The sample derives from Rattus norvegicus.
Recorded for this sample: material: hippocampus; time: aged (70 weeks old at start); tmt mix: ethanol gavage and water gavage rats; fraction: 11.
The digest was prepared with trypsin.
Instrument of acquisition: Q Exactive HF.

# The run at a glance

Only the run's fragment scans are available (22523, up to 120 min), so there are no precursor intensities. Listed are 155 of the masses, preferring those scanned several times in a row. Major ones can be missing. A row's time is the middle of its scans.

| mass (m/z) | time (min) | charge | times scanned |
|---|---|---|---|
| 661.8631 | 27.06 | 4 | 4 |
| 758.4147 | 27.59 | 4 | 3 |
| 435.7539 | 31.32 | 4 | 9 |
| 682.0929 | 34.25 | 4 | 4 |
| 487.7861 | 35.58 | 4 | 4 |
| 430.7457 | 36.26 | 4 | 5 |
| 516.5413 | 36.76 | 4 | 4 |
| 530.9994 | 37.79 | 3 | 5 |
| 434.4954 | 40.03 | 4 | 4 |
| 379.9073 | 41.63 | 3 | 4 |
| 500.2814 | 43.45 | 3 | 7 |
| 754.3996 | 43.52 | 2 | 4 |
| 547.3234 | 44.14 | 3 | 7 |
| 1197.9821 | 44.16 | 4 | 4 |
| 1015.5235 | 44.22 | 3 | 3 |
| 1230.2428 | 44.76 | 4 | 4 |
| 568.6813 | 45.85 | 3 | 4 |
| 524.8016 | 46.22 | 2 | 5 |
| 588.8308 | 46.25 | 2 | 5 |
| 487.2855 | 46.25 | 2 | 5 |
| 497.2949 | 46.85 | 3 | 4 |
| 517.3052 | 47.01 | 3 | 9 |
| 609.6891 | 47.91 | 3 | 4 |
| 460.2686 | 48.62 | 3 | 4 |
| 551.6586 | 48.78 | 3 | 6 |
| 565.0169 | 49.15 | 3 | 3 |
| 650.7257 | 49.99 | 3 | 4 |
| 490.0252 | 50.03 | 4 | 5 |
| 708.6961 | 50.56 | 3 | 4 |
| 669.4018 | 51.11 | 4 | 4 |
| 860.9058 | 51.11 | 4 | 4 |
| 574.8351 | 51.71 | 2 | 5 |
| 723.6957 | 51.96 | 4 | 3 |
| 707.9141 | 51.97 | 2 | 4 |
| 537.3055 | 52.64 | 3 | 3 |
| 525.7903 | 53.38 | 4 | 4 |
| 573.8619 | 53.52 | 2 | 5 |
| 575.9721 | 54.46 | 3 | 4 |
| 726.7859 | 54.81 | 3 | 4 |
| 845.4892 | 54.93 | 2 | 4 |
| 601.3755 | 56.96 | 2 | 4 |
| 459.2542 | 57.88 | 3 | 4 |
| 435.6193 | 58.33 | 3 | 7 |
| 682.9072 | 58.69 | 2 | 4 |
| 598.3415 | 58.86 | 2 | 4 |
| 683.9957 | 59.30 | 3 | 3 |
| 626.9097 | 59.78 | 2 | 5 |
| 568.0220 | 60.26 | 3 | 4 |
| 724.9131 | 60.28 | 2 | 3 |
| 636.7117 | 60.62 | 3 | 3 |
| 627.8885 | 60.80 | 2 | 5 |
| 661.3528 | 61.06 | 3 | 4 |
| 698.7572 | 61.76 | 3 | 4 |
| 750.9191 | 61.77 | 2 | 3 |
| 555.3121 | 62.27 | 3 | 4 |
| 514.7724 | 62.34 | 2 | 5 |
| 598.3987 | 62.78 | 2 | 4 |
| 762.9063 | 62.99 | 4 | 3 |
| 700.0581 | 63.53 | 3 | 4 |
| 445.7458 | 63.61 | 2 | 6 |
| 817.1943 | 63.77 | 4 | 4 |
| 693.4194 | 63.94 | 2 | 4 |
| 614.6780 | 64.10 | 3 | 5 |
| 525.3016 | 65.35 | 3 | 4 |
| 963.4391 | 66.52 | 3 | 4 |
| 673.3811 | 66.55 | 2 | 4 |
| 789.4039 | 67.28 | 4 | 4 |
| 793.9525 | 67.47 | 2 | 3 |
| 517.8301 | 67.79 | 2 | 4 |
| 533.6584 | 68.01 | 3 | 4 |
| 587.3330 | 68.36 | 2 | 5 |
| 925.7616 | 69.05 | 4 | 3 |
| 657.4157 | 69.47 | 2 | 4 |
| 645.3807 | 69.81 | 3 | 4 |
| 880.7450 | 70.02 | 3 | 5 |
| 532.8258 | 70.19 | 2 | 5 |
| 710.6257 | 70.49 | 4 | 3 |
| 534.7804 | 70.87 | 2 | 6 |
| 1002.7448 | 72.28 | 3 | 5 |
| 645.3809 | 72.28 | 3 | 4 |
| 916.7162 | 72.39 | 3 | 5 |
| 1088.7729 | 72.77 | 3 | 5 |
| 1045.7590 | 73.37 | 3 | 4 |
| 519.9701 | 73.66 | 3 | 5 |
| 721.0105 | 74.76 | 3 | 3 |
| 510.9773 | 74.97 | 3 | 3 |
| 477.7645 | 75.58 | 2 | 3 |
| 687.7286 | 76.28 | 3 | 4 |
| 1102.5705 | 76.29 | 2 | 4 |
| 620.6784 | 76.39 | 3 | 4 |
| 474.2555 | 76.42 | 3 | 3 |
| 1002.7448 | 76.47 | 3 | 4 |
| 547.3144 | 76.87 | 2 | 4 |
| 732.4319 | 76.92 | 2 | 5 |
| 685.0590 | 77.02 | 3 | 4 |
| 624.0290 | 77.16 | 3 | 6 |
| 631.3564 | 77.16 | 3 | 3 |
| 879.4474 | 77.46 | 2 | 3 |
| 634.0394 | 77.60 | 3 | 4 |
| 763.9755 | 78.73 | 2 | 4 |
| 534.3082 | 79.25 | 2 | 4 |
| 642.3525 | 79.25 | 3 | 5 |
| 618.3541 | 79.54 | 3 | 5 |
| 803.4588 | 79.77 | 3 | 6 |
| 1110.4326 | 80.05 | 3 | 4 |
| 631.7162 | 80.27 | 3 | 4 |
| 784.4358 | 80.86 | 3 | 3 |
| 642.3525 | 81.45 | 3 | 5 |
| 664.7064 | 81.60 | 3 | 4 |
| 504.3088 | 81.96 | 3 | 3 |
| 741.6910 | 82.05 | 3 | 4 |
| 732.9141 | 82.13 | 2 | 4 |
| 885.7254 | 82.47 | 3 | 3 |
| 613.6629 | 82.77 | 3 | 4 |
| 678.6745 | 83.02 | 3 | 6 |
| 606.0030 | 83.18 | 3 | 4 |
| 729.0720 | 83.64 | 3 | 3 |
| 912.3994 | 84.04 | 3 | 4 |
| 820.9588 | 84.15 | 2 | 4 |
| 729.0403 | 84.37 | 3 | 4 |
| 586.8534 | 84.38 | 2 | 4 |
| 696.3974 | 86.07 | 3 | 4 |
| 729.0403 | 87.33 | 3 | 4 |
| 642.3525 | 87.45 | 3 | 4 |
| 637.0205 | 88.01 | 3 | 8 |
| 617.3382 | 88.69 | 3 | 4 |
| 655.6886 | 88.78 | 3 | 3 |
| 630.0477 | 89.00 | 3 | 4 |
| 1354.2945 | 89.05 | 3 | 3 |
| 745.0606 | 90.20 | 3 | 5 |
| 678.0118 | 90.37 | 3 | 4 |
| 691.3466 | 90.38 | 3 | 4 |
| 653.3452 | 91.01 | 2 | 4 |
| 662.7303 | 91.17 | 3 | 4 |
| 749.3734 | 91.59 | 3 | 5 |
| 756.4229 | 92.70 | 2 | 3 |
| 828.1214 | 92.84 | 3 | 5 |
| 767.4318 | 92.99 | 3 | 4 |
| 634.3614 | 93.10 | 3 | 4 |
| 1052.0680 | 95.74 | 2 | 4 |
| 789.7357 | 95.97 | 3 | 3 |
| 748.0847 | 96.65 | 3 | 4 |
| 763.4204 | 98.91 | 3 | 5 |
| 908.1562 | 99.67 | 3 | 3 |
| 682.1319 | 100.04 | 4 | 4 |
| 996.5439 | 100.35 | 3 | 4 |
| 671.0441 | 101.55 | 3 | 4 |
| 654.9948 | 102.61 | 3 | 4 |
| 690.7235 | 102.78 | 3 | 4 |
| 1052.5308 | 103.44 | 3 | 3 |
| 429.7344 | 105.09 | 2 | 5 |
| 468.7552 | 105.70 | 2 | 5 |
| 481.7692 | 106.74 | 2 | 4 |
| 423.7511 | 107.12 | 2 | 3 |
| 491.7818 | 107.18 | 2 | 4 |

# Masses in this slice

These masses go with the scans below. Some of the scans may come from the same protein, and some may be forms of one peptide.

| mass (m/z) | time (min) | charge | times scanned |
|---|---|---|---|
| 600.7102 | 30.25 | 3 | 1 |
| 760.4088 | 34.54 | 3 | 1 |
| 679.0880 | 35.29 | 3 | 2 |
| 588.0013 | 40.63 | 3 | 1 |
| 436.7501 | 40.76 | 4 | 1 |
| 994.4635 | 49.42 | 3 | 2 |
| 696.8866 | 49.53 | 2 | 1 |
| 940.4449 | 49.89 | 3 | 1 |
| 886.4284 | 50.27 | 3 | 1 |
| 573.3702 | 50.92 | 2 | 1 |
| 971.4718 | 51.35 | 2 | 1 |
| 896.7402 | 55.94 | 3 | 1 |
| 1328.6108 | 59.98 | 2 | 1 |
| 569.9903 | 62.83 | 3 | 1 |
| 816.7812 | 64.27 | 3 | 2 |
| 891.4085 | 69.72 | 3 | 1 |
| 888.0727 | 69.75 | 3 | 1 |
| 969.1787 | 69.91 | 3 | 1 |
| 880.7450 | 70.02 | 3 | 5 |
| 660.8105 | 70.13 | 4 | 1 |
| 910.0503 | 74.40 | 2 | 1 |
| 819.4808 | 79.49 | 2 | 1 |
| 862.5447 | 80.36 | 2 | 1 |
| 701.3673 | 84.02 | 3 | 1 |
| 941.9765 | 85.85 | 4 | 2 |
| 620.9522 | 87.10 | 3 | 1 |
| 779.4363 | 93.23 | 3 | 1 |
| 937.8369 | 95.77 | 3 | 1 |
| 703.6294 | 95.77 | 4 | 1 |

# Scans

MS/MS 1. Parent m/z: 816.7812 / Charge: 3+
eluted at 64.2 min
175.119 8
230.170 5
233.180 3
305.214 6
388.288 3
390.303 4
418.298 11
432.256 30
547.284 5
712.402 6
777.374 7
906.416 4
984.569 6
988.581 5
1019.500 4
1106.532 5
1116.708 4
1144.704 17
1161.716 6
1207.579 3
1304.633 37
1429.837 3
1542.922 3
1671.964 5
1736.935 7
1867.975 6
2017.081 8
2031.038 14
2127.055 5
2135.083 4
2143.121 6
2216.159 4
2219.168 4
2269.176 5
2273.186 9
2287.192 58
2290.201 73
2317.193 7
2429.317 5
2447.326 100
Assignment: [TMTpro]-LYMK[TMTpro]PTSLETEDGSIR
Certainty: 99%
From: Elongator complex protein 2 (Elp2, Q496Z0)
Ion assignments: y1 (175.119), y4 (432.256), y5 (547.284), y7 (777.374), y8 (906.416), y9 (1019.500), y10 (1106.532), y11 (1207.579), y12 (1304.633), y13 (1736.935), y14 (1867.975), y15 (2031.038), b1 (418.298), b3 (712.402), b4 (1144.704), b7 (1429.837), b8 (1542.922), b9 (1671.964), b12 (2017.081), b14-18 (2143.121), a1 (390.303), a4 (1116.708), cleaved tag (305.214)

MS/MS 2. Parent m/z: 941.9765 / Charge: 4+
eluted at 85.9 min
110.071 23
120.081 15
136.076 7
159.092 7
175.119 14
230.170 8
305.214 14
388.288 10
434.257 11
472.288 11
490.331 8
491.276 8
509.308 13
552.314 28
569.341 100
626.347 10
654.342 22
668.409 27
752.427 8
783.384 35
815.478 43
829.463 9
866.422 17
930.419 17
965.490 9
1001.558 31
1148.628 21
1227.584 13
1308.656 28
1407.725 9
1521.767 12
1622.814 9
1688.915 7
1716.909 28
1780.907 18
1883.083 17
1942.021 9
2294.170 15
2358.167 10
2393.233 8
Assignment: [TMTpro]-EGYEM[Oxidation]VFDGK[TMTpro]PQHTNVC[Carbamidomethyl]FWFVPPSLR
Certainty: 99%
From: Glutamate decarboxylase 2 (Gad2, Q05683)
Ion assignments: y1 (175.119), y4 (472.288), y5 (569.341), y6 (668.409), y7 (815.478), y8 (1001.558), y9 (1148.628), y10 (1308.656), y11 (1407.725), y12 (1521.767), y13 (1622.814), b1 (434.257), b2 (491.276), b3 (654.342), b4 (783.384), b5 (930.419), b10 (1780.907), b15 (2358.167), y5-17 (552.314), b5-64 (866.422), b6-64 (965.490), b8-64 (1227.584), b10-64 (1716.909), b12-64 (1942.021), b15-64 (2294.170), b16-64 (2393.233), a3 (626.347), GK[TMTpro] internal (490.331), FDGK[TMTpro] internal (752.427), immonium H (110.071), immonium F (120.081), immonium Y (136.076), immonium W (159.092), cleaved tag (305.214)

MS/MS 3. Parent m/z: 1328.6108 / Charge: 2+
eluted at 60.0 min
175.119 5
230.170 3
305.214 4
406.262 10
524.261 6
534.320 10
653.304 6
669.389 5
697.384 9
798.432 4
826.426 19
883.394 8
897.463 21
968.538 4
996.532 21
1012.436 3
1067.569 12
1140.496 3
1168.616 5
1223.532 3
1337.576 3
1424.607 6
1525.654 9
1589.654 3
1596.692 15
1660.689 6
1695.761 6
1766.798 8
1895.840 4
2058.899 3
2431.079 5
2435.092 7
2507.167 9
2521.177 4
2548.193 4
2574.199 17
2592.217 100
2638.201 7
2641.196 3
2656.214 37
Assignment: [TMTpro]-TQYEAVATSNM[Oxidation]QETEEWYR
Certainty: 99%
From: Glial fibrillary acidic protein (Gfap, P47819)
Ion assignments: y1 (175.119), y3 (524.261), y4 (653.304), y6 (883.394), y7 (1012.436), y8 (1140.496), y12 (1589.654), y13 (1660.689), b1 (406.262), b2 (534.320), b3 (697.384), b4 (826.426), b5 (897.463), b6 (996.532), b7 (1067.569), b8 (1168.616), y9-64 (1223.532), y10-64 (1337.576), y11-64 (1424.607), y12-64 (1525.654), y13-64 (1596.692), y14-64 (1695.761), y15-64 (1766.798), y16-64 (1895.840), y17-64 (2058.899), a3 (669.389), a4 (798.432), a6 (968.538), p (2656.214), cleaved tag (305.214)

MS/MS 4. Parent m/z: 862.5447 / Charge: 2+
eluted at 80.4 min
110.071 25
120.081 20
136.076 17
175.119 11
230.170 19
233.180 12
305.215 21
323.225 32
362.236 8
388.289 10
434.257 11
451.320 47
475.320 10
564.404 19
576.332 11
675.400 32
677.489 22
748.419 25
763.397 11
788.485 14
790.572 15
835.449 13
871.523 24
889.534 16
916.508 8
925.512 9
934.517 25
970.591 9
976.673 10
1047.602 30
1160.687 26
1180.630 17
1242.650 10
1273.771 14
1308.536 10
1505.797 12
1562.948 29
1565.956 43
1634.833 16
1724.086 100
Assignment: [TMTpro]-GIGTDSVILIK[TMTpro]
Certainty: 99%
From: Glutamate decarboxylase 2 (Gad2, Q05683)
Ion assignments: y1 (451.320), y2 (564.404), y3 (677.489), y4 (790.572), y6 (976.673), b1 (362.236), b2 (475.320), b5 (748.419), b6 (835.449), b7 (934.517), b8 (1047.602), b9 (1160.687), b10 (1273.771), b7-18 (916.508), p (1724.086), cleaved tag (305.215)

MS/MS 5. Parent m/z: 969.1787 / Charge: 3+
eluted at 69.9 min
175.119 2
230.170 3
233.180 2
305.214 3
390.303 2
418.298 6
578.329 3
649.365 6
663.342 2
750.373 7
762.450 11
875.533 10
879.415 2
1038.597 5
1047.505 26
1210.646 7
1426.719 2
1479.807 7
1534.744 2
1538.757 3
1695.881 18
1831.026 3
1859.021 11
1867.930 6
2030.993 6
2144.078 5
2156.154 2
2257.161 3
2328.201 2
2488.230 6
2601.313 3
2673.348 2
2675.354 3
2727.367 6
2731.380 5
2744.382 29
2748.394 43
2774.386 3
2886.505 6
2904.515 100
Assignment: [TMTpro]-LC[Carbamidomethyl]ALLYGDSEK[TMTpro]PAESGGSVTSR
Certainty: 99%
From: Glutamate decarboxylase 2 (Gad2, Q05683)
Ion assignments: y1 (175.119), y7 (663.342), y8 (750.373), y9 (879.415), y11 (1047.505), y12 (1479.807), y14 (1695.881), y16 (1867.930), y17 (2030.993), y18 (2144.078), y19 (2257.161), y20 (2328.201), y21 (2488.230), b1 (418.298), b2 (578.329), b3 (649.365), b4 (762.450), b5 (875.533), b6 (1038.597), b8 (1210.646), b10 (1426.719), b11 (1859.021), b14 (2156.154), a1 (390.303), a11 (1831.026), cleaved tag (305.214)

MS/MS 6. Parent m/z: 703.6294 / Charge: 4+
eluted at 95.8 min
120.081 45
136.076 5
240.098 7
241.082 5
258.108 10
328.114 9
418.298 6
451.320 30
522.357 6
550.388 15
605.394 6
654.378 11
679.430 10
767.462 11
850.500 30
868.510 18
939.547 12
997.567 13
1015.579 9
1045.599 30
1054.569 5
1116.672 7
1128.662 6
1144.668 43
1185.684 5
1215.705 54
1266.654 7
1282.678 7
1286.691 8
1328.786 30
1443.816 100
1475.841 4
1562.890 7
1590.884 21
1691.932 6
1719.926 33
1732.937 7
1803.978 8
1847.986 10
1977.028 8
Assignment: [TMTpro]-TFTLTFLGSTATPDDPYEVK[TMTpro]
Certainty: 99%
From: N-acyl-aromatic-L-amino acid amidohydrolase (carboxylate-forming) (Acy3, Q5M876)
Ion assignments: y1 (451.320), y2 (550.388), y3 (679.430), y5 (939.547), y6 (1054.569), y8 (1266.654), b3 (654.378), b4 (767.462), b5 (868.510), b6 (1015.579), b7 (1128.662), b8 (1185.684), b5-18 (850.500), b6-18 (997.567), PDD internal (328.114), immonium F (120.081), immonium Y (136.076)

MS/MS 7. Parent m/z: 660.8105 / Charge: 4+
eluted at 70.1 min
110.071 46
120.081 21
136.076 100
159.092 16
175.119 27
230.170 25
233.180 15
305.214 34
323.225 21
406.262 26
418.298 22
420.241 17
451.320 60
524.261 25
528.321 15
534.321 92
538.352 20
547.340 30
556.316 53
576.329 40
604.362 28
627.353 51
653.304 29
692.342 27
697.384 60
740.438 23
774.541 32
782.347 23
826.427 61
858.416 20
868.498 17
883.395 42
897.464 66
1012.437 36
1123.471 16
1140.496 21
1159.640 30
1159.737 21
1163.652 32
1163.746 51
Against scan 3, this peptide measures about 15.99 Da lighter. The peaks in common include scan 3's b4, b5, y1, y3, y4, y6, y7 and y8.
Assignment: [TMTpro]-TQYEAVATSNMQETEEWYR
Certainty: 99%
From: Glial fibrillary acidic protein (Gfap, P47819)
Ion assignments: y1 (175.119), y3 (524.261), y4 (653.304), y5 (782.347), y6 (883.395), y7 (1012.437), y8 (1140.496), b1 (406.262), b2 (534.321), b3 (697.384), b4 (826.427), b5 (897.464), y8-17 (1123.471), immonium Y (136.076), immonium W (159.092), cleaved tag (305.214)

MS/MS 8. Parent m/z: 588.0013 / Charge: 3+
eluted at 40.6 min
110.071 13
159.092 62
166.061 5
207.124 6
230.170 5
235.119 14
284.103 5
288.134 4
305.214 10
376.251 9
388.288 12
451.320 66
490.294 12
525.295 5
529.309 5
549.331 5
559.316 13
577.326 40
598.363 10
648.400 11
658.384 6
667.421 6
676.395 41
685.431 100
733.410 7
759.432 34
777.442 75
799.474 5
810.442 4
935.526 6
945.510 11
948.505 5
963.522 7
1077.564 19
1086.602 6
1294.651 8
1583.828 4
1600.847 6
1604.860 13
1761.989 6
Assignment: [TMTpro]-ANSVTWNPHK[TMTpro]
Certainty: 99%
From: Glutamate decarboxylase 2 (Gad2, Q05683) (or a close relative)
Ion assignments: y1 (451.320), y3 (685.431), y4 (799.474), y6 (1086.602), b1 (376.251), b2 (490.294), b3 (577.326), b4 (676.395), b5 (777.442), b6 (963.522), b7 (1077.564), y3-18 (667.421), b3-18 (559.316), b4-18 (658.384), b5-18 (759.432), b6-18 (945.510), b9-17 (1294.651), a3 (549.331), a4 (648.400), a6 (935.526), p (1761.989), PH-28 internal (207.124), PH internal (235.119), TW internal (288.134), immonium H (110.071), immonium W (159.092), cleaved tag (305.214)

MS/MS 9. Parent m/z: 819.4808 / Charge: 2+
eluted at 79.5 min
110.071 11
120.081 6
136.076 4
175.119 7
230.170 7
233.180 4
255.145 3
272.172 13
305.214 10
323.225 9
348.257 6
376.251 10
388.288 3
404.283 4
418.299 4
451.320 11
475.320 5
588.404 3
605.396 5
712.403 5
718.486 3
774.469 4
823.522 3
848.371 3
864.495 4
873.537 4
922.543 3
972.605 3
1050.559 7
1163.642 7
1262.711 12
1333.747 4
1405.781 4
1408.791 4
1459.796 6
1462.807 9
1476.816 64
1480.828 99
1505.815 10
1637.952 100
Assignment: [TMTpro]-AVLGEVVLYSGAR
Certainty: 99%
From: Valine--tRNA ligase (Vars1, Q04462)
Ion assignments: y1 (175.119), y8 (864.495), y10 (1050.559), y11 (1163.642), y12 (1262.711), b1 (376.251), b2 (475.320), b3 (588.404), b5 (774.469), b6 (873.537), b7 (972.605), a1 (348.257), p (1637.952), immonium Y (136.076), cleaved tag (305.214)

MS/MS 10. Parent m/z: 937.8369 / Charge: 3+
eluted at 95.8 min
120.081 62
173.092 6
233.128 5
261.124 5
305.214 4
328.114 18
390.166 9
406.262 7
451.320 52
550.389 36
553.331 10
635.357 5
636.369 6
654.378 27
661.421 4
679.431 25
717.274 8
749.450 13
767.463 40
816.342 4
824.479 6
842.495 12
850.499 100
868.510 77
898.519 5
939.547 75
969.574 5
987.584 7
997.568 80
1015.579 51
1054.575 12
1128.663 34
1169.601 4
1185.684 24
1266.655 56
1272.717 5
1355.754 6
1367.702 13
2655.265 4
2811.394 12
The same neutral mass as scan 6, at another charge and at about the same time. Shared peaks include that scan's b7, b8, y1, y2, y3, y5, y6 and y8.
Assignment: [TMTpro]-TFTLTFLGSTATPDDPYEVK[TMTpro]
Certainty: 99%
From: N-acyl-aromatic-L-amino acid amidohydrolase (carboxylate-forming) (Acy3, Q5M876)
Ion assignments: y1 (451.320), y2 (550.389), y3 (679.431), y4 (842.495), y5 (939.547), y6 (1054.575), y7 (1169.601), y8 (1266.655), y9 (1367.702), b1 (406.262), b2 (553.331), b3 (654.378), b4 (767.463), b5 (868.510), b6 (1015.579), b7 (1128.663), b8 (1185.684), b9 (1272.717), y3-18 (661.421), y4-18 (824.479), b3-18 (636.369), b4-18 (749.450), b5-18 (850.499), b6-18 (997.568), b10-18 (1355.754), a6 (987.584), TA internal (173.092), PY-28 internal (233.128), PY internal (261.124), PDD internal (328.114), PYE internal (390.166), PDDPYE internal (717.274), immonium F (120.081), cleaved tag (305.214)

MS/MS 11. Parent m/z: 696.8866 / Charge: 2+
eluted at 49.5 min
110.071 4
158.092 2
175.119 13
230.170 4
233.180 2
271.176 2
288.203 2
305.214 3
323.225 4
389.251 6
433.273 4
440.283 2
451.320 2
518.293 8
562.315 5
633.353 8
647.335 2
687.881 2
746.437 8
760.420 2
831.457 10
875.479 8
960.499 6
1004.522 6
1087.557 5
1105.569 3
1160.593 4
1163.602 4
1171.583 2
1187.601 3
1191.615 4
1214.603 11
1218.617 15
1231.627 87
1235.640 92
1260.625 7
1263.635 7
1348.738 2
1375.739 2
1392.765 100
Assignment: [TMTpro]-QEALEETLR
Certainty: 99%
From: FERM domain containing 4A (Frmd4a, A0A8I6AR03)
Ion assignments: y1 (175.119), y2 (288.203), y3 (389.251), y4 (518.293), y5 (647.335), y6 (760.420), y7 (831.457), y8 (960.499), b1 (433.273), b2 (562.315), b3 (633.353), b4 (746.437), b5 (875.479), b6 (1004.522), b7 (1105.569), y1-17 (158.092), y2-17 (271.176), b7-18 (1087.557), p-18^2 (687.881), p (1392.765), cleaved tag (305.214)

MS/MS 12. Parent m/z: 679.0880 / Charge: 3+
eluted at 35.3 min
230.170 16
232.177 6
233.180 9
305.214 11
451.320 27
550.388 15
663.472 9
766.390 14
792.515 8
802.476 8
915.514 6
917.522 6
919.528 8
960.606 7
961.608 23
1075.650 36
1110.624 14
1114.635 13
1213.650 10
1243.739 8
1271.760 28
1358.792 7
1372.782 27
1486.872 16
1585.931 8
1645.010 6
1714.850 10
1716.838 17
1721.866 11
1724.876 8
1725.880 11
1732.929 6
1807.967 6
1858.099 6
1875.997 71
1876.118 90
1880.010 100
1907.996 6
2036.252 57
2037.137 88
Assignment: [TMTpro]-SHK[TMTpro]NPAEIVK[TMTpro]
Certainty: 99%
From: Calcium binding protein 39-like (Cab39l, F7FIZ4)
Ion assignments: y1 (451.320), y2 (550.388), y3 (663.472), y4 (792.515), y6 (960.606), b3 (961.608), b4 (1075.650), b6 (1243.739), b7 (1372.782), cleaved tag (305.214)

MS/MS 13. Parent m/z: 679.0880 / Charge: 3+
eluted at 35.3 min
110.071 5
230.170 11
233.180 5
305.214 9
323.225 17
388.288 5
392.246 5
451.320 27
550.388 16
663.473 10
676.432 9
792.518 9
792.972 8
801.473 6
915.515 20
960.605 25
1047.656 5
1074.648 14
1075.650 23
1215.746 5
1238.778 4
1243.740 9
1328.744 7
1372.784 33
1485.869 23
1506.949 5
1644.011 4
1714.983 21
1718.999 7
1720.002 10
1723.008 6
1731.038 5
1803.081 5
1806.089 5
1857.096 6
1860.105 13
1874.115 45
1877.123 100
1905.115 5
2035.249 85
The same precursor as scan 12 and at about the same time. Recurring here: scan 12's b4, b6, b7, y1, y2, y3, y4 and y6.
Assignment: [TMTpro]-SHK[TMTpro]NPAEIVK[TMTpro]
Certainty: 99%
From: Calcium binding protein 39-like (Cab39l, F7FIZ4)
Ion assignments: y1 (451.320), y2 (550.388), y3 (663.473), y4 (792.518), y6 (960.605), y7 (1074.648), y8 (1506.949), y9 (1644.011), b1 (392.246), b4 (1075.650), b6 (1243.740), b7 (1372.784), b8 (1485.869), b9^2 (792.972), a4 (1047.656), a6 (1215.746), p (2035.249), immonium H (110.071), cleaved tag (305.214)

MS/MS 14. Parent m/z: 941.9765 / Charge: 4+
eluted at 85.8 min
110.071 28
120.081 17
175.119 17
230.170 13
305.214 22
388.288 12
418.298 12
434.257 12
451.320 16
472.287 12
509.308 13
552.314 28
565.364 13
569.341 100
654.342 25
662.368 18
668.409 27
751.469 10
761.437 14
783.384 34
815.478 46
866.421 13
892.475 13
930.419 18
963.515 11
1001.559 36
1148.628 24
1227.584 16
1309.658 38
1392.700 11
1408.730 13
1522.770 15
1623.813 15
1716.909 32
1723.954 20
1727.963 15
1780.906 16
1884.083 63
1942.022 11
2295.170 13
Same precursor as scan 2 and at about the same time. The peaks in common include that scan's b10, y1, y4, y5, y6, y7, y8 and y9.
Assignment: [TMTpro]-EGYEM[Oxidation]VFDGK[TMTpro]PQHTNVC[Carbamidomethyl]FWFVPPSLR
Certainty: 90%
From: Glutamate decarboxylase 2 (Gad2, Q05683)
Ion assignments: y1 (175.119), y4 (472.287), y5 (569.341), y6 (668.409), y7 (815.478), y8 (1001.559), y9 (1148.628), b1 (434.257), b3 (654.342), b4 (783.384), b5 (930.419), b10 (1780.906), y5-17 (552.314), b5-64 (866.421), b8-64 (1227.584), b10-64 (1716.909), b12-64 (1942.022), immonium H (110.071), immonium F (120.081), cleaved tag (305.214)

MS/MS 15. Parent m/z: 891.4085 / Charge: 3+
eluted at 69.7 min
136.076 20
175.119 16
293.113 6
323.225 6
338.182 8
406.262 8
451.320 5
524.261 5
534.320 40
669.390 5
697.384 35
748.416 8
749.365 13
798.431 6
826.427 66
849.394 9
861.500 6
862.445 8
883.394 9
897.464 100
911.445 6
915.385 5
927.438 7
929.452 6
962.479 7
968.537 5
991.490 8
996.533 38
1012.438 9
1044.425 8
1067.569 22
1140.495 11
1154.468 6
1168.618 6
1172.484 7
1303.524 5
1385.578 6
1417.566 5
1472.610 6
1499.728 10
Assignment: [TMTpro]-TQYEAVATSNM[Dioxidation]QETEEWYR
Certainty: 35%
Other possibilities: [TMTpro]-TQYEAVATSNMQETEEW[Dioxidation]YR, probability 35%
These differ only in where the modification sits.
From: Glial fibrillary acidic protein (Gfap, P47819), if the peptide is right
Ion assignments (top candidate): y1 (175.119), y2 (338.182), y3 (524.261), y6 (883.394), y7 (1012.438), y8 (1140.495), y9 (1303.524), y10 (1417.566), b1 (406.262), b2 (534.320), b3 (697.384), b4 (826.427), b5 (897.464), b6 (996.533), b7 (1067.569), b8 (1168.618), y15-17^2 (915.385), a3 (669.390), a4 (798.431), a6 (968.537), YE internal (293.113), immonium Y (136.076)

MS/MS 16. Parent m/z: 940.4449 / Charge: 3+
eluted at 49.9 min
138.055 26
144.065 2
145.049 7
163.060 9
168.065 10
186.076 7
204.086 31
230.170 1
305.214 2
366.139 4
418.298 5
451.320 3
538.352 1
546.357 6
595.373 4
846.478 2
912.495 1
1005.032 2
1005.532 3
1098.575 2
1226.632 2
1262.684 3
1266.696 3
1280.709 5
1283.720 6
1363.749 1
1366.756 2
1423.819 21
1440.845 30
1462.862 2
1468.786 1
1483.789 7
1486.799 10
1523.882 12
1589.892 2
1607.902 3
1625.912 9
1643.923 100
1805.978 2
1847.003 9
Assignment: [TMTpro]-LQWN[Glycan:HexNAc2Hex6]GSK[TMTpro]
Certainty: 90%
From: Sodium channel regulatory subunit beta-3 (Scn3b, Q9JK00)
Ion assignments: y1 (451.320), y2 (538.352), y3 (595.373), b1 (418.298), b2 (546.357), b4 (846.478), HexNAc fragment oxonium (138.055), HexNAc fragment oxonium (144.065), HexNAc-2H2O oxonium (168.065), HexNAc-H2O oxonium (186.076), HexNAc oxonium (204.086), HexHexNAc oxonium (366.139), Y3^2 (1005.032), Y0 (1440.845), Y1 (1643.923), Y2 (1847.003), cleaved tag (305.214), Y3^2 iso1 (1005.532)

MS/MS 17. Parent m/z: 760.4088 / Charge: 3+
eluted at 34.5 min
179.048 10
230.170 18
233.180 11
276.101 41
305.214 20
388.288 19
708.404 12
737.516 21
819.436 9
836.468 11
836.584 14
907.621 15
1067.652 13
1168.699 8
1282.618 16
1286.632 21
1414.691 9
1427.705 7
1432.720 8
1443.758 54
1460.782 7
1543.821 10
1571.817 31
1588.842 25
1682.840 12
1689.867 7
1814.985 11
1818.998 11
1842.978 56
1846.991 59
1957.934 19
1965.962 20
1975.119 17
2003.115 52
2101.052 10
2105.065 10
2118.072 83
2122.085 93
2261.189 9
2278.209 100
Assignment: [TMTpro]-K[TMTpro]VAC[Carbamidomethyl]TC[Carbamidomethyl]DQK[TMTpro]PC[Carbamidomethyl]
Certainty: 99%
From: Glutamate decarboxylase 2 (Gad2, Q05683)
Ion assignments: y1 (179.048), y2 (276.101), y3 (708.404), y4 (836.468), b1 (737.516), b2 (836.584), b3 (907.621), b4 (1067.652), b5 (1168.699), b7 (1443.758), b8 (1571.817), y4-17 (819.436), a8 (1543.821), cleaved tag (305.214)

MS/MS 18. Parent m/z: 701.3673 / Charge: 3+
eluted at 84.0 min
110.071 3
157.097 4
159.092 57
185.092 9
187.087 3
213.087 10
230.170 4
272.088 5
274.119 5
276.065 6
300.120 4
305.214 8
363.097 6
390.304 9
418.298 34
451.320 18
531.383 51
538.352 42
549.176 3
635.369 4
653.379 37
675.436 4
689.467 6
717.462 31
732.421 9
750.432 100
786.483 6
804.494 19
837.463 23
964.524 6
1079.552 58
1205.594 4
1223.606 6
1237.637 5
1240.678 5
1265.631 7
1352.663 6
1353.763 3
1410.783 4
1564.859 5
Assignment: [TMTpro]-IIWSC[Carbamidomethyl]DWSPDSK[TMTpro]
Certainty: 99%
From: Elongator complex protein 2 (Elp2, Q496Z0)
Ion assignments: y1 (451.320), y2 (538.352), y3 (653.379), y4 (750.432), y5 (837.463), b1 (418.298), b2 (531.383), b3 (717.462), b4 (804.494), b5 (964.524), b6 (1079.552), b7 (1265.631), b8 (1352.663), y3-18 (635.369), y4-18 (732.421), b4-18 (786.483), a1 (390.304), a3 (689.467), a7 (1237.637), SP-28 internal (157.097), SP internal (185.092), PD internal (213.087), WS internal (274.119), C[Carbamidomethyl]D internal (276.065), SPD internal (300.120), SC[Carbamidomethyl]D internal (363.097), WSC[Carbamidomethyl]D internal (549.176), immonium W (159.092), cleaved tag (305.214)

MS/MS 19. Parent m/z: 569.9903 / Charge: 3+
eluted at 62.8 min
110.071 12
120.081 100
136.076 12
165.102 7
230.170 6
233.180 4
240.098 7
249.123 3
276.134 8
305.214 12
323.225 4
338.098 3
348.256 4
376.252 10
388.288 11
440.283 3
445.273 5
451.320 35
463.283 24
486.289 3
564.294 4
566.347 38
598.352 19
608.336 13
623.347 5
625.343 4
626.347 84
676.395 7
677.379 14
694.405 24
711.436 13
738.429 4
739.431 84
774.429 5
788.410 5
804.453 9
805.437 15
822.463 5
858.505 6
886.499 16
Assignment: [TMTpro]-ASYLFQQDK[TMTpro]
Certainty: 99%
From: Glutamate decarboxylase 2 (Gad2, Q05683) (or a close relative)
Ion assignments: y1 (451.320), y2 (566.347), y3 (694.405), y4 (822.463), y7^2 (623.347), b1 (376.252), b2 (463.283), b3 (626.347), b4 (739.431), b5 (886.499), y3-18 (676.395), y3-17 (677.379), y4-18 (804.453), y4-17 (805.437), b2-18 (445.273), b3-18 (608.336), a1 (348.256), a3 (598.352), a4 (711.436), a5 (858.505), FQ internal (276.134), immonium F (120.081), immonium Y (136.076), cleaved tag (305.214)

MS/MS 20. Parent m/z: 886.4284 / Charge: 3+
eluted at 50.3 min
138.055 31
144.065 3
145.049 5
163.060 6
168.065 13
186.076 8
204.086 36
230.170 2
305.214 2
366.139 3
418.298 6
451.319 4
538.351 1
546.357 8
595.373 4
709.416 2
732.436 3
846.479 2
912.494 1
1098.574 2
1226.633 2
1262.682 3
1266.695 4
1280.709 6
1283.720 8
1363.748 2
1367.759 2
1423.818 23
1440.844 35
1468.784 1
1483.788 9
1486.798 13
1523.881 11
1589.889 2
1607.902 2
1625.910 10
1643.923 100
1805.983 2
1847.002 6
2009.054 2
Assignment: [TMTpro]-LQWNGSK[TMTpro] carrying about 1216 Da of N-glycan of unsettled composition
Certainty: 90%
From: Sodium channel regulatory subunit beta-3 (Scn3b, Q9JK00)
Ion assignments: y1 (451.319), y2 (538.351), y3 (595.373), y4 (709.416), b1 (418.298), b2 (546.357), b3 (732.436), b4 (846.479), HexNAc fragment oxonium (138.055), HexNAc fragment oxonium (144.065), HexNAc-2H2O oxonium (168.065), HexNAc-H2O oxonium (186.076), HexNAc oxonium (204.086), HexHexNAc oxonium (366.139), Y0 (1440.844), Y1 (1643.923), Y2 (1847.002), Y3 (2009.054), cleaved tag (305.214)

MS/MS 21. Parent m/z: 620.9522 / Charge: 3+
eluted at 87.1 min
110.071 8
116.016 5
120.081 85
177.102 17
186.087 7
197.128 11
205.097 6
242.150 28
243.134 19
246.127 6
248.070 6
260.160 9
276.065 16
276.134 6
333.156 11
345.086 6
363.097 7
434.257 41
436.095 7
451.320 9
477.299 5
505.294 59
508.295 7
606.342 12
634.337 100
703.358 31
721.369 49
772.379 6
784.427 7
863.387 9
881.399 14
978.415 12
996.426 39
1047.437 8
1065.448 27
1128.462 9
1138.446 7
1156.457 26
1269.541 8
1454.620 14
Assignment: [TMTpro]-EAESC[Carbamidomethyl]DC[Carbamidomethyl]LQGFQL
Certainty: 99%
From: Tubulin beta-5 chain (Tubb5, P69897) (or a close relative)
Ion assignments: y2 (260.160), b1 (434.257), b2 (505.294), b3 (634.337), b4 (721.369), b5 (881.399), b6 (996.426), b7 (1156.457), b8 (1269.541), b10 (1454.620), y2-18 (242.150), y2-17 (243.134), b4-18 (703.358), b5-18 (863.387), b6-18 (978.415), b7-18 (1138.446), a2 (477.299), a3 (606.342), a7 (1128.462), GF-28 internal (177.102), QG internal (186.087), GF internal (205.097), SC[Carbamidomethyl] internal (248.070), C[Carbamidomethyl]D internal (276.065), FQ internal (276.134), QGF internal (333.156), SC[Carbamidomethyl]D-18 internal (345.086), SC[Carbamidomethyl]D internal (363.097), C[Carbamidomethyl]DC[Carbamidomethyl] internal (436.095), immonium F (120.081)

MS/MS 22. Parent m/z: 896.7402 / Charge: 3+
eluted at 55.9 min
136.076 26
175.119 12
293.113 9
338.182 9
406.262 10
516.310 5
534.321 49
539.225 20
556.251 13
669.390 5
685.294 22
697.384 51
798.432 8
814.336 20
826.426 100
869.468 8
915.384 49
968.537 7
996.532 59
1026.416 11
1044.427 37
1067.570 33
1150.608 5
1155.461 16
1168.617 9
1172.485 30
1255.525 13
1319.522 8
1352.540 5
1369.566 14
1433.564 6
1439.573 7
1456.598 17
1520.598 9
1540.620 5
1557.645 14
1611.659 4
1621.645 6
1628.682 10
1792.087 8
Against scan 3, the neutral mass is about 31.99 Da heavier. The peaks in common include that scan's b1, b2, b3, b4, b6, b7, b8 and y1. Shifted by that mass: that scan's y3 to 556.251, y4 to 685.294, y6 to 915.384, y7 to 1044.427, y8 to 1172.485.
Assignment: [TMTpro]-TQYEAVATSNM[Oxidation]QETEEW[Dioxidation]YR
Certainty: 90%
From: Glial fibrillary acidic protein (Gfap, P47819)
Ion assignments: y1 (175.119), y2 (338.182), y3 (556.251), y4 (685.294), y5 (814.336), y6 (915.384), y7 (1044.427), y8 (1172.485), y9 (1319.522), y10 (1433.564), y11 (1520.598), y12 (1621.645), b1 (406.262), b2 (534.321), b3 (697.384), b4 (826.426), b6 (996.532), b7 (1067.570), b8 (1168.617), y3-17 (539.225), y7-18 (1026.416), y8-17 (1155.461), y9-64 (1255.525), y10-64 (1369.566), y11-64 (1456.598), y12-64 (1557.645), y13-64 (1628.682), b2-18 (516.310), b8-18 (1150.608), a3 (669.390), a4 (798.432), a6 (968.537), YE internal (293.113), immonium Y (136.076)

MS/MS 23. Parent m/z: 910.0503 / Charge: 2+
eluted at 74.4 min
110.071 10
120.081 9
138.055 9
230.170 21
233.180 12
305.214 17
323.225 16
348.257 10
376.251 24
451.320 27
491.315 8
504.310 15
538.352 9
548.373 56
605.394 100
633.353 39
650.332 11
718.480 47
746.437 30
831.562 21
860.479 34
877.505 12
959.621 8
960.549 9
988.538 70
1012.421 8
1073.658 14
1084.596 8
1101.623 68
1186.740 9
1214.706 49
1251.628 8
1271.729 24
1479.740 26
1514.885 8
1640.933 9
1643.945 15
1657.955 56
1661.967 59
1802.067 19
Assignment: [TMTpro]-AQELNQLLGPK[TMTpro]
Certainty: 99%
From: N-acyl-aromatic-L-amino acid amidohydrolase (carboxylate-forming) (Acy3, Q5M876)
Ion assignments: y1 (451.320), y2 (548.373), y3 (605.394), y4 (718.480), y5 (831.562), y6 (959.621), y7 (1073.658), y8 (1186.740), b1 (376.251), b2 (504.310), b3 (633.353), b4 (746.437), b5 (860.479), b6 (988.538), b7 (1101.623), b8 (1214.706), b9 (1271.729), b7-17 (1084.596), a1 (348.257), a6 (960.549), cleaved tag (305.214)

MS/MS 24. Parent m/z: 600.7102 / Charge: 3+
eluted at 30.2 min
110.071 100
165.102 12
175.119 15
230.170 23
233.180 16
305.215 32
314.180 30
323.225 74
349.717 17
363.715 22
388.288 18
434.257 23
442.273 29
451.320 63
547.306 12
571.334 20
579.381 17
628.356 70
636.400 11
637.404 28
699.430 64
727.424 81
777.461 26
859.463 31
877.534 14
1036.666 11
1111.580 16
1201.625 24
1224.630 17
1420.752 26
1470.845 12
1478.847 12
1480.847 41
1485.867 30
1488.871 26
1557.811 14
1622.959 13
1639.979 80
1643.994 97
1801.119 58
Assignment: [TMTpro]-K[TMTpro]ELGQGQK[TMTpro]
Certainty: 75%
Ion assignments: y1 (451.320), y2 (579.381), y3 (636.400), b4 (1036.666), cleaved tag (305.215)

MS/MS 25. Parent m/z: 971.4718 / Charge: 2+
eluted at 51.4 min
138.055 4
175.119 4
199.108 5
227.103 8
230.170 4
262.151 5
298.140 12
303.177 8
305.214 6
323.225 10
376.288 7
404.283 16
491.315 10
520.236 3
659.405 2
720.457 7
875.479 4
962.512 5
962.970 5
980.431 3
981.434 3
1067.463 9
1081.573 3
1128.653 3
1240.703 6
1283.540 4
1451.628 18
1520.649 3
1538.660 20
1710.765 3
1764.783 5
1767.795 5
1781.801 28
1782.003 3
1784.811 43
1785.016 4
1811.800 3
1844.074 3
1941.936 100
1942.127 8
Assignment: [TMTpro]-VSPASESPFSEEESR
Certainty: 99%
From: Syntabulin (Sybu, A0A8I6A508)
Ion assignments: y1 (175.119), y2 (262.151), y4 (520.236), y8 (980.431), y9 (1067.463), y11 (1283.540), y13 (1451.628), y14 (1538.660), b1 (404.283), b2 (491.315), b4 (659.405), b6 (875.479), b7 (962.512), y14-18 (1520.649), a1 (376.288), p (1941.936), cleaved tag (305.214), y8 iso1 (981.434)

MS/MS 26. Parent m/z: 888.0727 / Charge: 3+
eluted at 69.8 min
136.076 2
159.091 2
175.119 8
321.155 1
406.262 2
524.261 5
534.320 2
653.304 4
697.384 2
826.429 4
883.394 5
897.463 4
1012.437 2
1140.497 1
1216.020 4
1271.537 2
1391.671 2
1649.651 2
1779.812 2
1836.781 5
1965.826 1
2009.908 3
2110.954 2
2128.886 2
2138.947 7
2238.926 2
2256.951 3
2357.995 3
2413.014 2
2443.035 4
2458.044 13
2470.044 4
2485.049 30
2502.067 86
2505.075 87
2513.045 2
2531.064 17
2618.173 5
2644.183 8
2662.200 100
Assignment: no reliable match

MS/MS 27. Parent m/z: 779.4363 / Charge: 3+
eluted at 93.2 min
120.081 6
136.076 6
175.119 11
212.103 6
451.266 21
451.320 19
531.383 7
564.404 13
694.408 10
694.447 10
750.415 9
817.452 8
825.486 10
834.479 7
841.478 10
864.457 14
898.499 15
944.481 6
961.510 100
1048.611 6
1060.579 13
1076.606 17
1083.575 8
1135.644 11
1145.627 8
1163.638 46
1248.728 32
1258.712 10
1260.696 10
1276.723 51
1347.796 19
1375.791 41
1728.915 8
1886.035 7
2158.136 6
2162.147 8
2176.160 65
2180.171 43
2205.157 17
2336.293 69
Assignment: [TMTpro]-RFPELESLVPNALDYIR
Certainty: 99%
From: U4/U6 small nuclear ribonucleoprotein Prp31 (Prpf31, A6KS26)
Ion assignments: y1 (175.119), y3 (451.266), y6 (750.415), y7 (864.457), y8 (961.510), y9 (1060.579), y11 (1260.696), y15 (1728.915), b4 (834.479), b6 (1076.606), b7 (1163.638), b8 (1276.723), b9 (1375.791), b14 (1886.035), y8-17 (944.481), b4-17 (817.452), b7-18 (1145.627), b8-18 (1258.712), a6 (1048.611), a7 (1135.644), a8 (1248.728), a9 (1347.796), p (2336.293), PN internal (212.103), immonium F (120.081), immonium Y (136.076)

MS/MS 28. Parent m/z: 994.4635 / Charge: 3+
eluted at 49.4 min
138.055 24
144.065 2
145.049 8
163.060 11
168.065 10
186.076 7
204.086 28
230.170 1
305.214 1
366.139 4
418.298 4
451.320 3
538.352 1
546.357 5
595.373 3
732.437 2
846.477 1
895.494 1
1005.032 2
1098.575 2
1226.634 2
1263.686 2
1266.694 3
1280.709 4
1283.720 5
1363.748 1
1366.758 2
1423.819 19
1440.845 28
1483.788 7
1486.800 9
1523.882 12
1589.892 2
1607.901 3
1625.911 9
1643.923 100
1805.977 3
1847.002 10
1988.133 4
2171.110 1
Assignment: [TMTpro]-LQWNGSK[TMTpro], glycosylated (about 1541 Da of glycan, composition uncertain)
Certainty: 90%
From: Sodium channel regulatory subunit beta-3 (Scn3b, Q9JK00)
Ion assignments: y1 (451.320), y2 (538.352), y3 (595.373), y5 (895.494), b1 (418.298), b2 (546.357), b3 (732.437), b4 (846.477), HexNAc fragment oxonium (138.055), HexNAc fragment oxonium (144.065), HexNAc-2H2O oxonium (168.065), HexNAc-H2O oxonium (186.076), HexNAc oxonium (204.086), HexHexNAc oxonium (366.139), Y3^2 (1005.032), Y0 (1440.845), Y1 (1643.923), Y2 (1847.002), Y4 (2171.110), cleaved tag (305.214)

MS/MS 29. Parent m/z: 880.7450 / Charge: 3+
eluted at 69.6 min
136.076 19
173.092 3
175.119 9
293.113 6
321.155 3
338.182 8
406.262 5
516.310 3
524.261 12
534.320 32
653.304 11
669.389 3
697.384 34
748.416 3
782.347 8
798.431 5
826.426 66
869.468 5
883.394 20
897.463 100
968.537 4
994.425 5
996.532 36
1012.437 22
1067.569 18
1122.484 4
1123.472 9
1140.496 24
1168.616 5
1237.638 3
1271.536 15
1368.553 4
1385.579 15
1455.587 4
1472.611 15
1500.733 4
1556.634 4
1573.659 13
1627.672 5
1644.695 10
The same neutral mass as scan 7, in a different charge state. The peaks in common include that scan's b5, y1, y3, y4, y5, y6, y7 and y8.
Assignment: [TMTpro]-TQYEAVATSNMQETEEWYR
Certainty: 99%
From: Glial fibrillary acidic protein (Gfap, P47819)
Ion assignments: y1 (175.119), y2 (338.182), y3 (524.261), y4 (653.304), y5 (782.347), y6 (883.394), y7 (1012.437), y8 (1140.496), y9 (1271.536), y10 (1385.579), y11 (1472.611), y12 (1573.659), y13 (1644.695), b1 (406.262), b2 (534.320), b3 (697.384), b4 (826.426), b5 (897.463), b6 (996.532), b7 (1067.569), b8 (1168.616), b11 (1500.733), y2-17 (321.155), y7-18 (994.425), y8-18 (1122.484), y8-17 (1123.472), y10-17 (1368.553), y11-17 (1455.587), y12-17 (1556.634), y13-17 (1627.672), b2-18 (516.310), b9-18 (1237.638), a3 (669.389), a4 (798.431), a5 (869.468), a6 (968.537), AT internal (173.092), YE internal (293.113), immonium Y (136.076)

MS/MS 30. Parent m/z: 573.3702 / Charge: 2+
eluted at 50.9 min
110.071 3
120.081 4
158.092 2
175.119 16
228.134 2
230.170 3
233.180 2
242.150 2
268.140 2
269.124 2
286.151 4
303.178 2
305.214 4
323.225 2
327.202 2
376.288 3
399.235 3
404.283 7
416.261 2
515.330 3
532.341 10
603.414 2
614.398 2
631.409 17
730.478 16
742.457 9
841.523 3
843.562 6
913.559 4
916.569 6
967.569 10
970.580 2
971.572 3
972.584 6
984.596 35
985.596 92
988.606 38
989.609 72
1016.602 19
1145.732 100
Assignment: [TMTpro]-VQVVLQR
Certainty: 99%
From: Capping protein regulator and myosin 1 linker 2 (Carmil2, A0A8I6AF10)
Ion assignments: y1 (175.119), y2 (303.178), y3 (416.261), y4 (515.330), y5 (614.398), y6 (742.457), b1 (404.283), b2 (532.341), b3 (631.409), b4 (730.478), b5 (843.562), y1-17 (158.092), y2-17 (286.151), y3-17 (399.235), a1 (376.288), a3 (603.414), p (1145.732), cleaved tag (305.214)

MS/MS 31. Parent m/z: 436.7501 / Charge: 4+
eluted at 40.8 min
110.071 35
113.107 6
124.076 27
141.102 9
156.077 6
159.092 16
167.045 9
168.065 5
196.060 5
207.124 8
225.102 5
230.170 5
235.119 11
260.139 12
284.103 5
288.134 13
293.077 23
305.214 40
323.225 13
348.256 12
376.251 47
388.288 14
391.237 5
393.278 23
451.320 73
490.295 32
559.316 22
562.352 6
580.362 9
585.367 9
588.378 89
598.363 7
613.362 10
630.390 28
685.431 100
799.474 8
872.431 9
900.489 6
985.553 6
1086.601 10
Relative to scan 8, this peptide measures about 18.01 Da lighter. Recurring here: that scan's b1, b2, y1, y3, y4 and y6. Moved by the same mass: that scan's b3 to 559.316.
Assignment: [TMTpro]-ANS[Dehydrated]VTWNPHK[TMTpro]
Certainty: 85%
From: Glutamate decarboxylase 2 (Gad2, Q05683) (or a close relative)
Ion assignments: y1 (451.320), y2 (588.378), y3 (685.431), y4 (799.474), y5 (985.553), y6 (1086.601), b1 (376.251), b2 (490.295), b3 (559.316), a1 (348.256), PH-28 internal (207.124), PH internal (235.119), TW-28 internal (260.139), TW internal (288.134), immonium H (110.071), immonium W (159.092), cleaved tag (305.214)

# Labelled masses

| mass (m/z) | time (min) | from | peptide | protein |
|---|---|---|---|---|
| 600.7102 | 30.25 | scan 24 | [TMTpro]-K[TMTpro]ELGQGQK[TMTpro] (uncertain) | - |
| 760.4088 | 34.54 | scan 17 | [TMTpro]-K[TMTpro]VAC[Carbamidomethyl]TC[Carbamidomethyl]DQK[TMTpro]PC[Carbamidomethyl] | Gad2 |
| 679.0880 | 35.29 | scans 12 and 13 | [TMTpro]-SHK[TMTpro]NPAEIVK[TMTpro] | Cab39l |
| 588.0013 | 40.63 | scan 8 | [TMTpro]-ANSVTWNPHK[TMTpro] | Gad2 (or a close relative) |
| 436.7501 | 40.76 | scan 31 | [TMTpro]-ANS[Dehydrated]VTWNPHK[TMTpro] | Gad2 (or a close relative) |
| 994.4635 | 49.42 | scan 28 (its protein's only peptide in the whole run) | [TMTpro]-LQWNGSK[TMTpro] carrying about 1541 Da of N-glycan of unsettled composition | Scn3b (rests on one peptide) |
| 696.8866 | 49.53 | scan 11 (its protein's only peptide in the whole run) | [TMTpro]-QEALEETLR | Frmd4a (rests on one peptide) |
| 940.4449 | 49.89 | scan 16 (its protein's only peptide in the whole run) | [TMTpro]-LQWN[Glycan:HexNAc2Hex6]GSK[TMTpro] | Scn3b (rests on one peptide) |
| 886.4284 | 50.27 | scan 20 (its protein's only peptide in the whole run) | [TMTpro]-LQWNGSK[TMTpro] carrying about 1216 Da of N-glycan of unsettled composition | Scn3b (rests on one peptide) |
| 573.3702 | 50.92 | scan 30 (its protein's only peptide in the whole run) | [TMTpro]-VQVVLQR | Carmil2 (rests on one peptide) |
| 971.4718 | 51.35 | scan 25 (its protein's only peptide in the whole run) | [TMTpro]-VSPASESPFSEEESR | Sybu (rests on one peptide) |
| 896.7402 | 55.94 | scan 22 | [TMTpro]-TQYEAVATSNM[Oxidation]QETEEW[Dioxidation]YR | Gfap |
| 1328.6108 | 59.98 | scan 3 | [TMTpro]-TQYEAVATSNM[Oxidation]QETEEWYR | Gfap |
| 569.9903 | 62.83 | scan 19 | [TMTpro]-ASYLFQQDK[TMTpro] | Gad2 (or a close relative) |
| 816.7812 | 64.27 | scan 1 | [TMTpro]-LYMK[TMTpro]PTSLETEDGSIR | Elp2 |
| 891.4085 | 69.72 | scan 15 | [TMTpro]-TQYEAVATSNM[Dioxidation]QETEEWYR (only a guess) | Gfap, if the peptide is right |
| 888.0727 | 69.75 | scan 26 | unlabelled | - |
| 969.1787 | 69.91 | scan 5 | [TMTpro]-LC[Carbamidomethyl]ALLYGDSEK[TMTpro]PAESGGSVTSR | Gad2 |
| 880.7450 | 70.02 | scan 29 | [TMTpro]-TQYEAVATSNMQETEEWYR | Gfap |
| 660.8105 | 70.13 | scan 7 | [TMTpro]-TQYEAVATSNMQETEEWYR | Gfap |
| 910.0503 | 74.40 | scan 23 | [TMTpro]-AQELNQLLGPK[TMTpro] | Acy3 |
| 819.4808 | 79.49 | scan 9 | [TMTpro]-AVLGEVVLYSGAR | Vars1 |
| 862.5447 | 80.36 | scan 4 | [TMTpro]-GIGTDSVILIK[TMTpro] | Gad2 |
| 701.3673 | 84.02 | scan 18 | [TMTpro]-IIWSC[Carbamidomethyl]DWSPDSK[TMTpro] | Elp2 |
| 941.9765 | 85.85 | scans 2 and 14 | [TMTpro]-EGYEM[Oxidation]VFDGK[TMTpro]PQHTNVC[Carbamidomethyl]FWFVPPSLR | Gad2 |
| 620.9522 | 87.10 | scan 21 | [TMTpro]-EAESC[Carbamidomethyl]DC[Carbamidomethyl]LQGFQL | Tubb5 (or a close relative) |
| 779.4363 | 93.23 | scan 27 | [TMTpro]-RFPELESLVPNALDYIR | Prpf31 |
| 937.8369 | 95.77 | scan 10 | [TMTpro]-TFTLTFLGSTATPDDPYEVK[TMTpro] | Acy3 |
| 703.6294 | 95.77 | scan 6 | [TMTpro]-TFTLTFLGSTATPDDPYEVK[TMTpro] | Acy3 |

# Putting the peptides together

- Scans 1 and 18: 2 peptides of Elongator complex protein 2 (Elp2, Q496Z0). These scans cover residues 238-253 and 669-680 of its 821 residues.
- Scans 2, 4, 5, 8, 14, 17, 19 and 31: 6 peptides of Glutamate decarboxylase 2 (Gad2, Q05683). These scans cover residues 44-65, 70-80, 293-303, 387-396, 423-431 and 489-514 of its 585 residues. 2 of the peptides could also come from a close relative.
- Scans 6, 10 and 23: 2 peptides of N-acyl-aromatic-L-amino acid amidohydrolase (carboxylate-forming) (Acy3, Q5M876). These scans cover residues 72-91 and 93-103 of its 319 residues.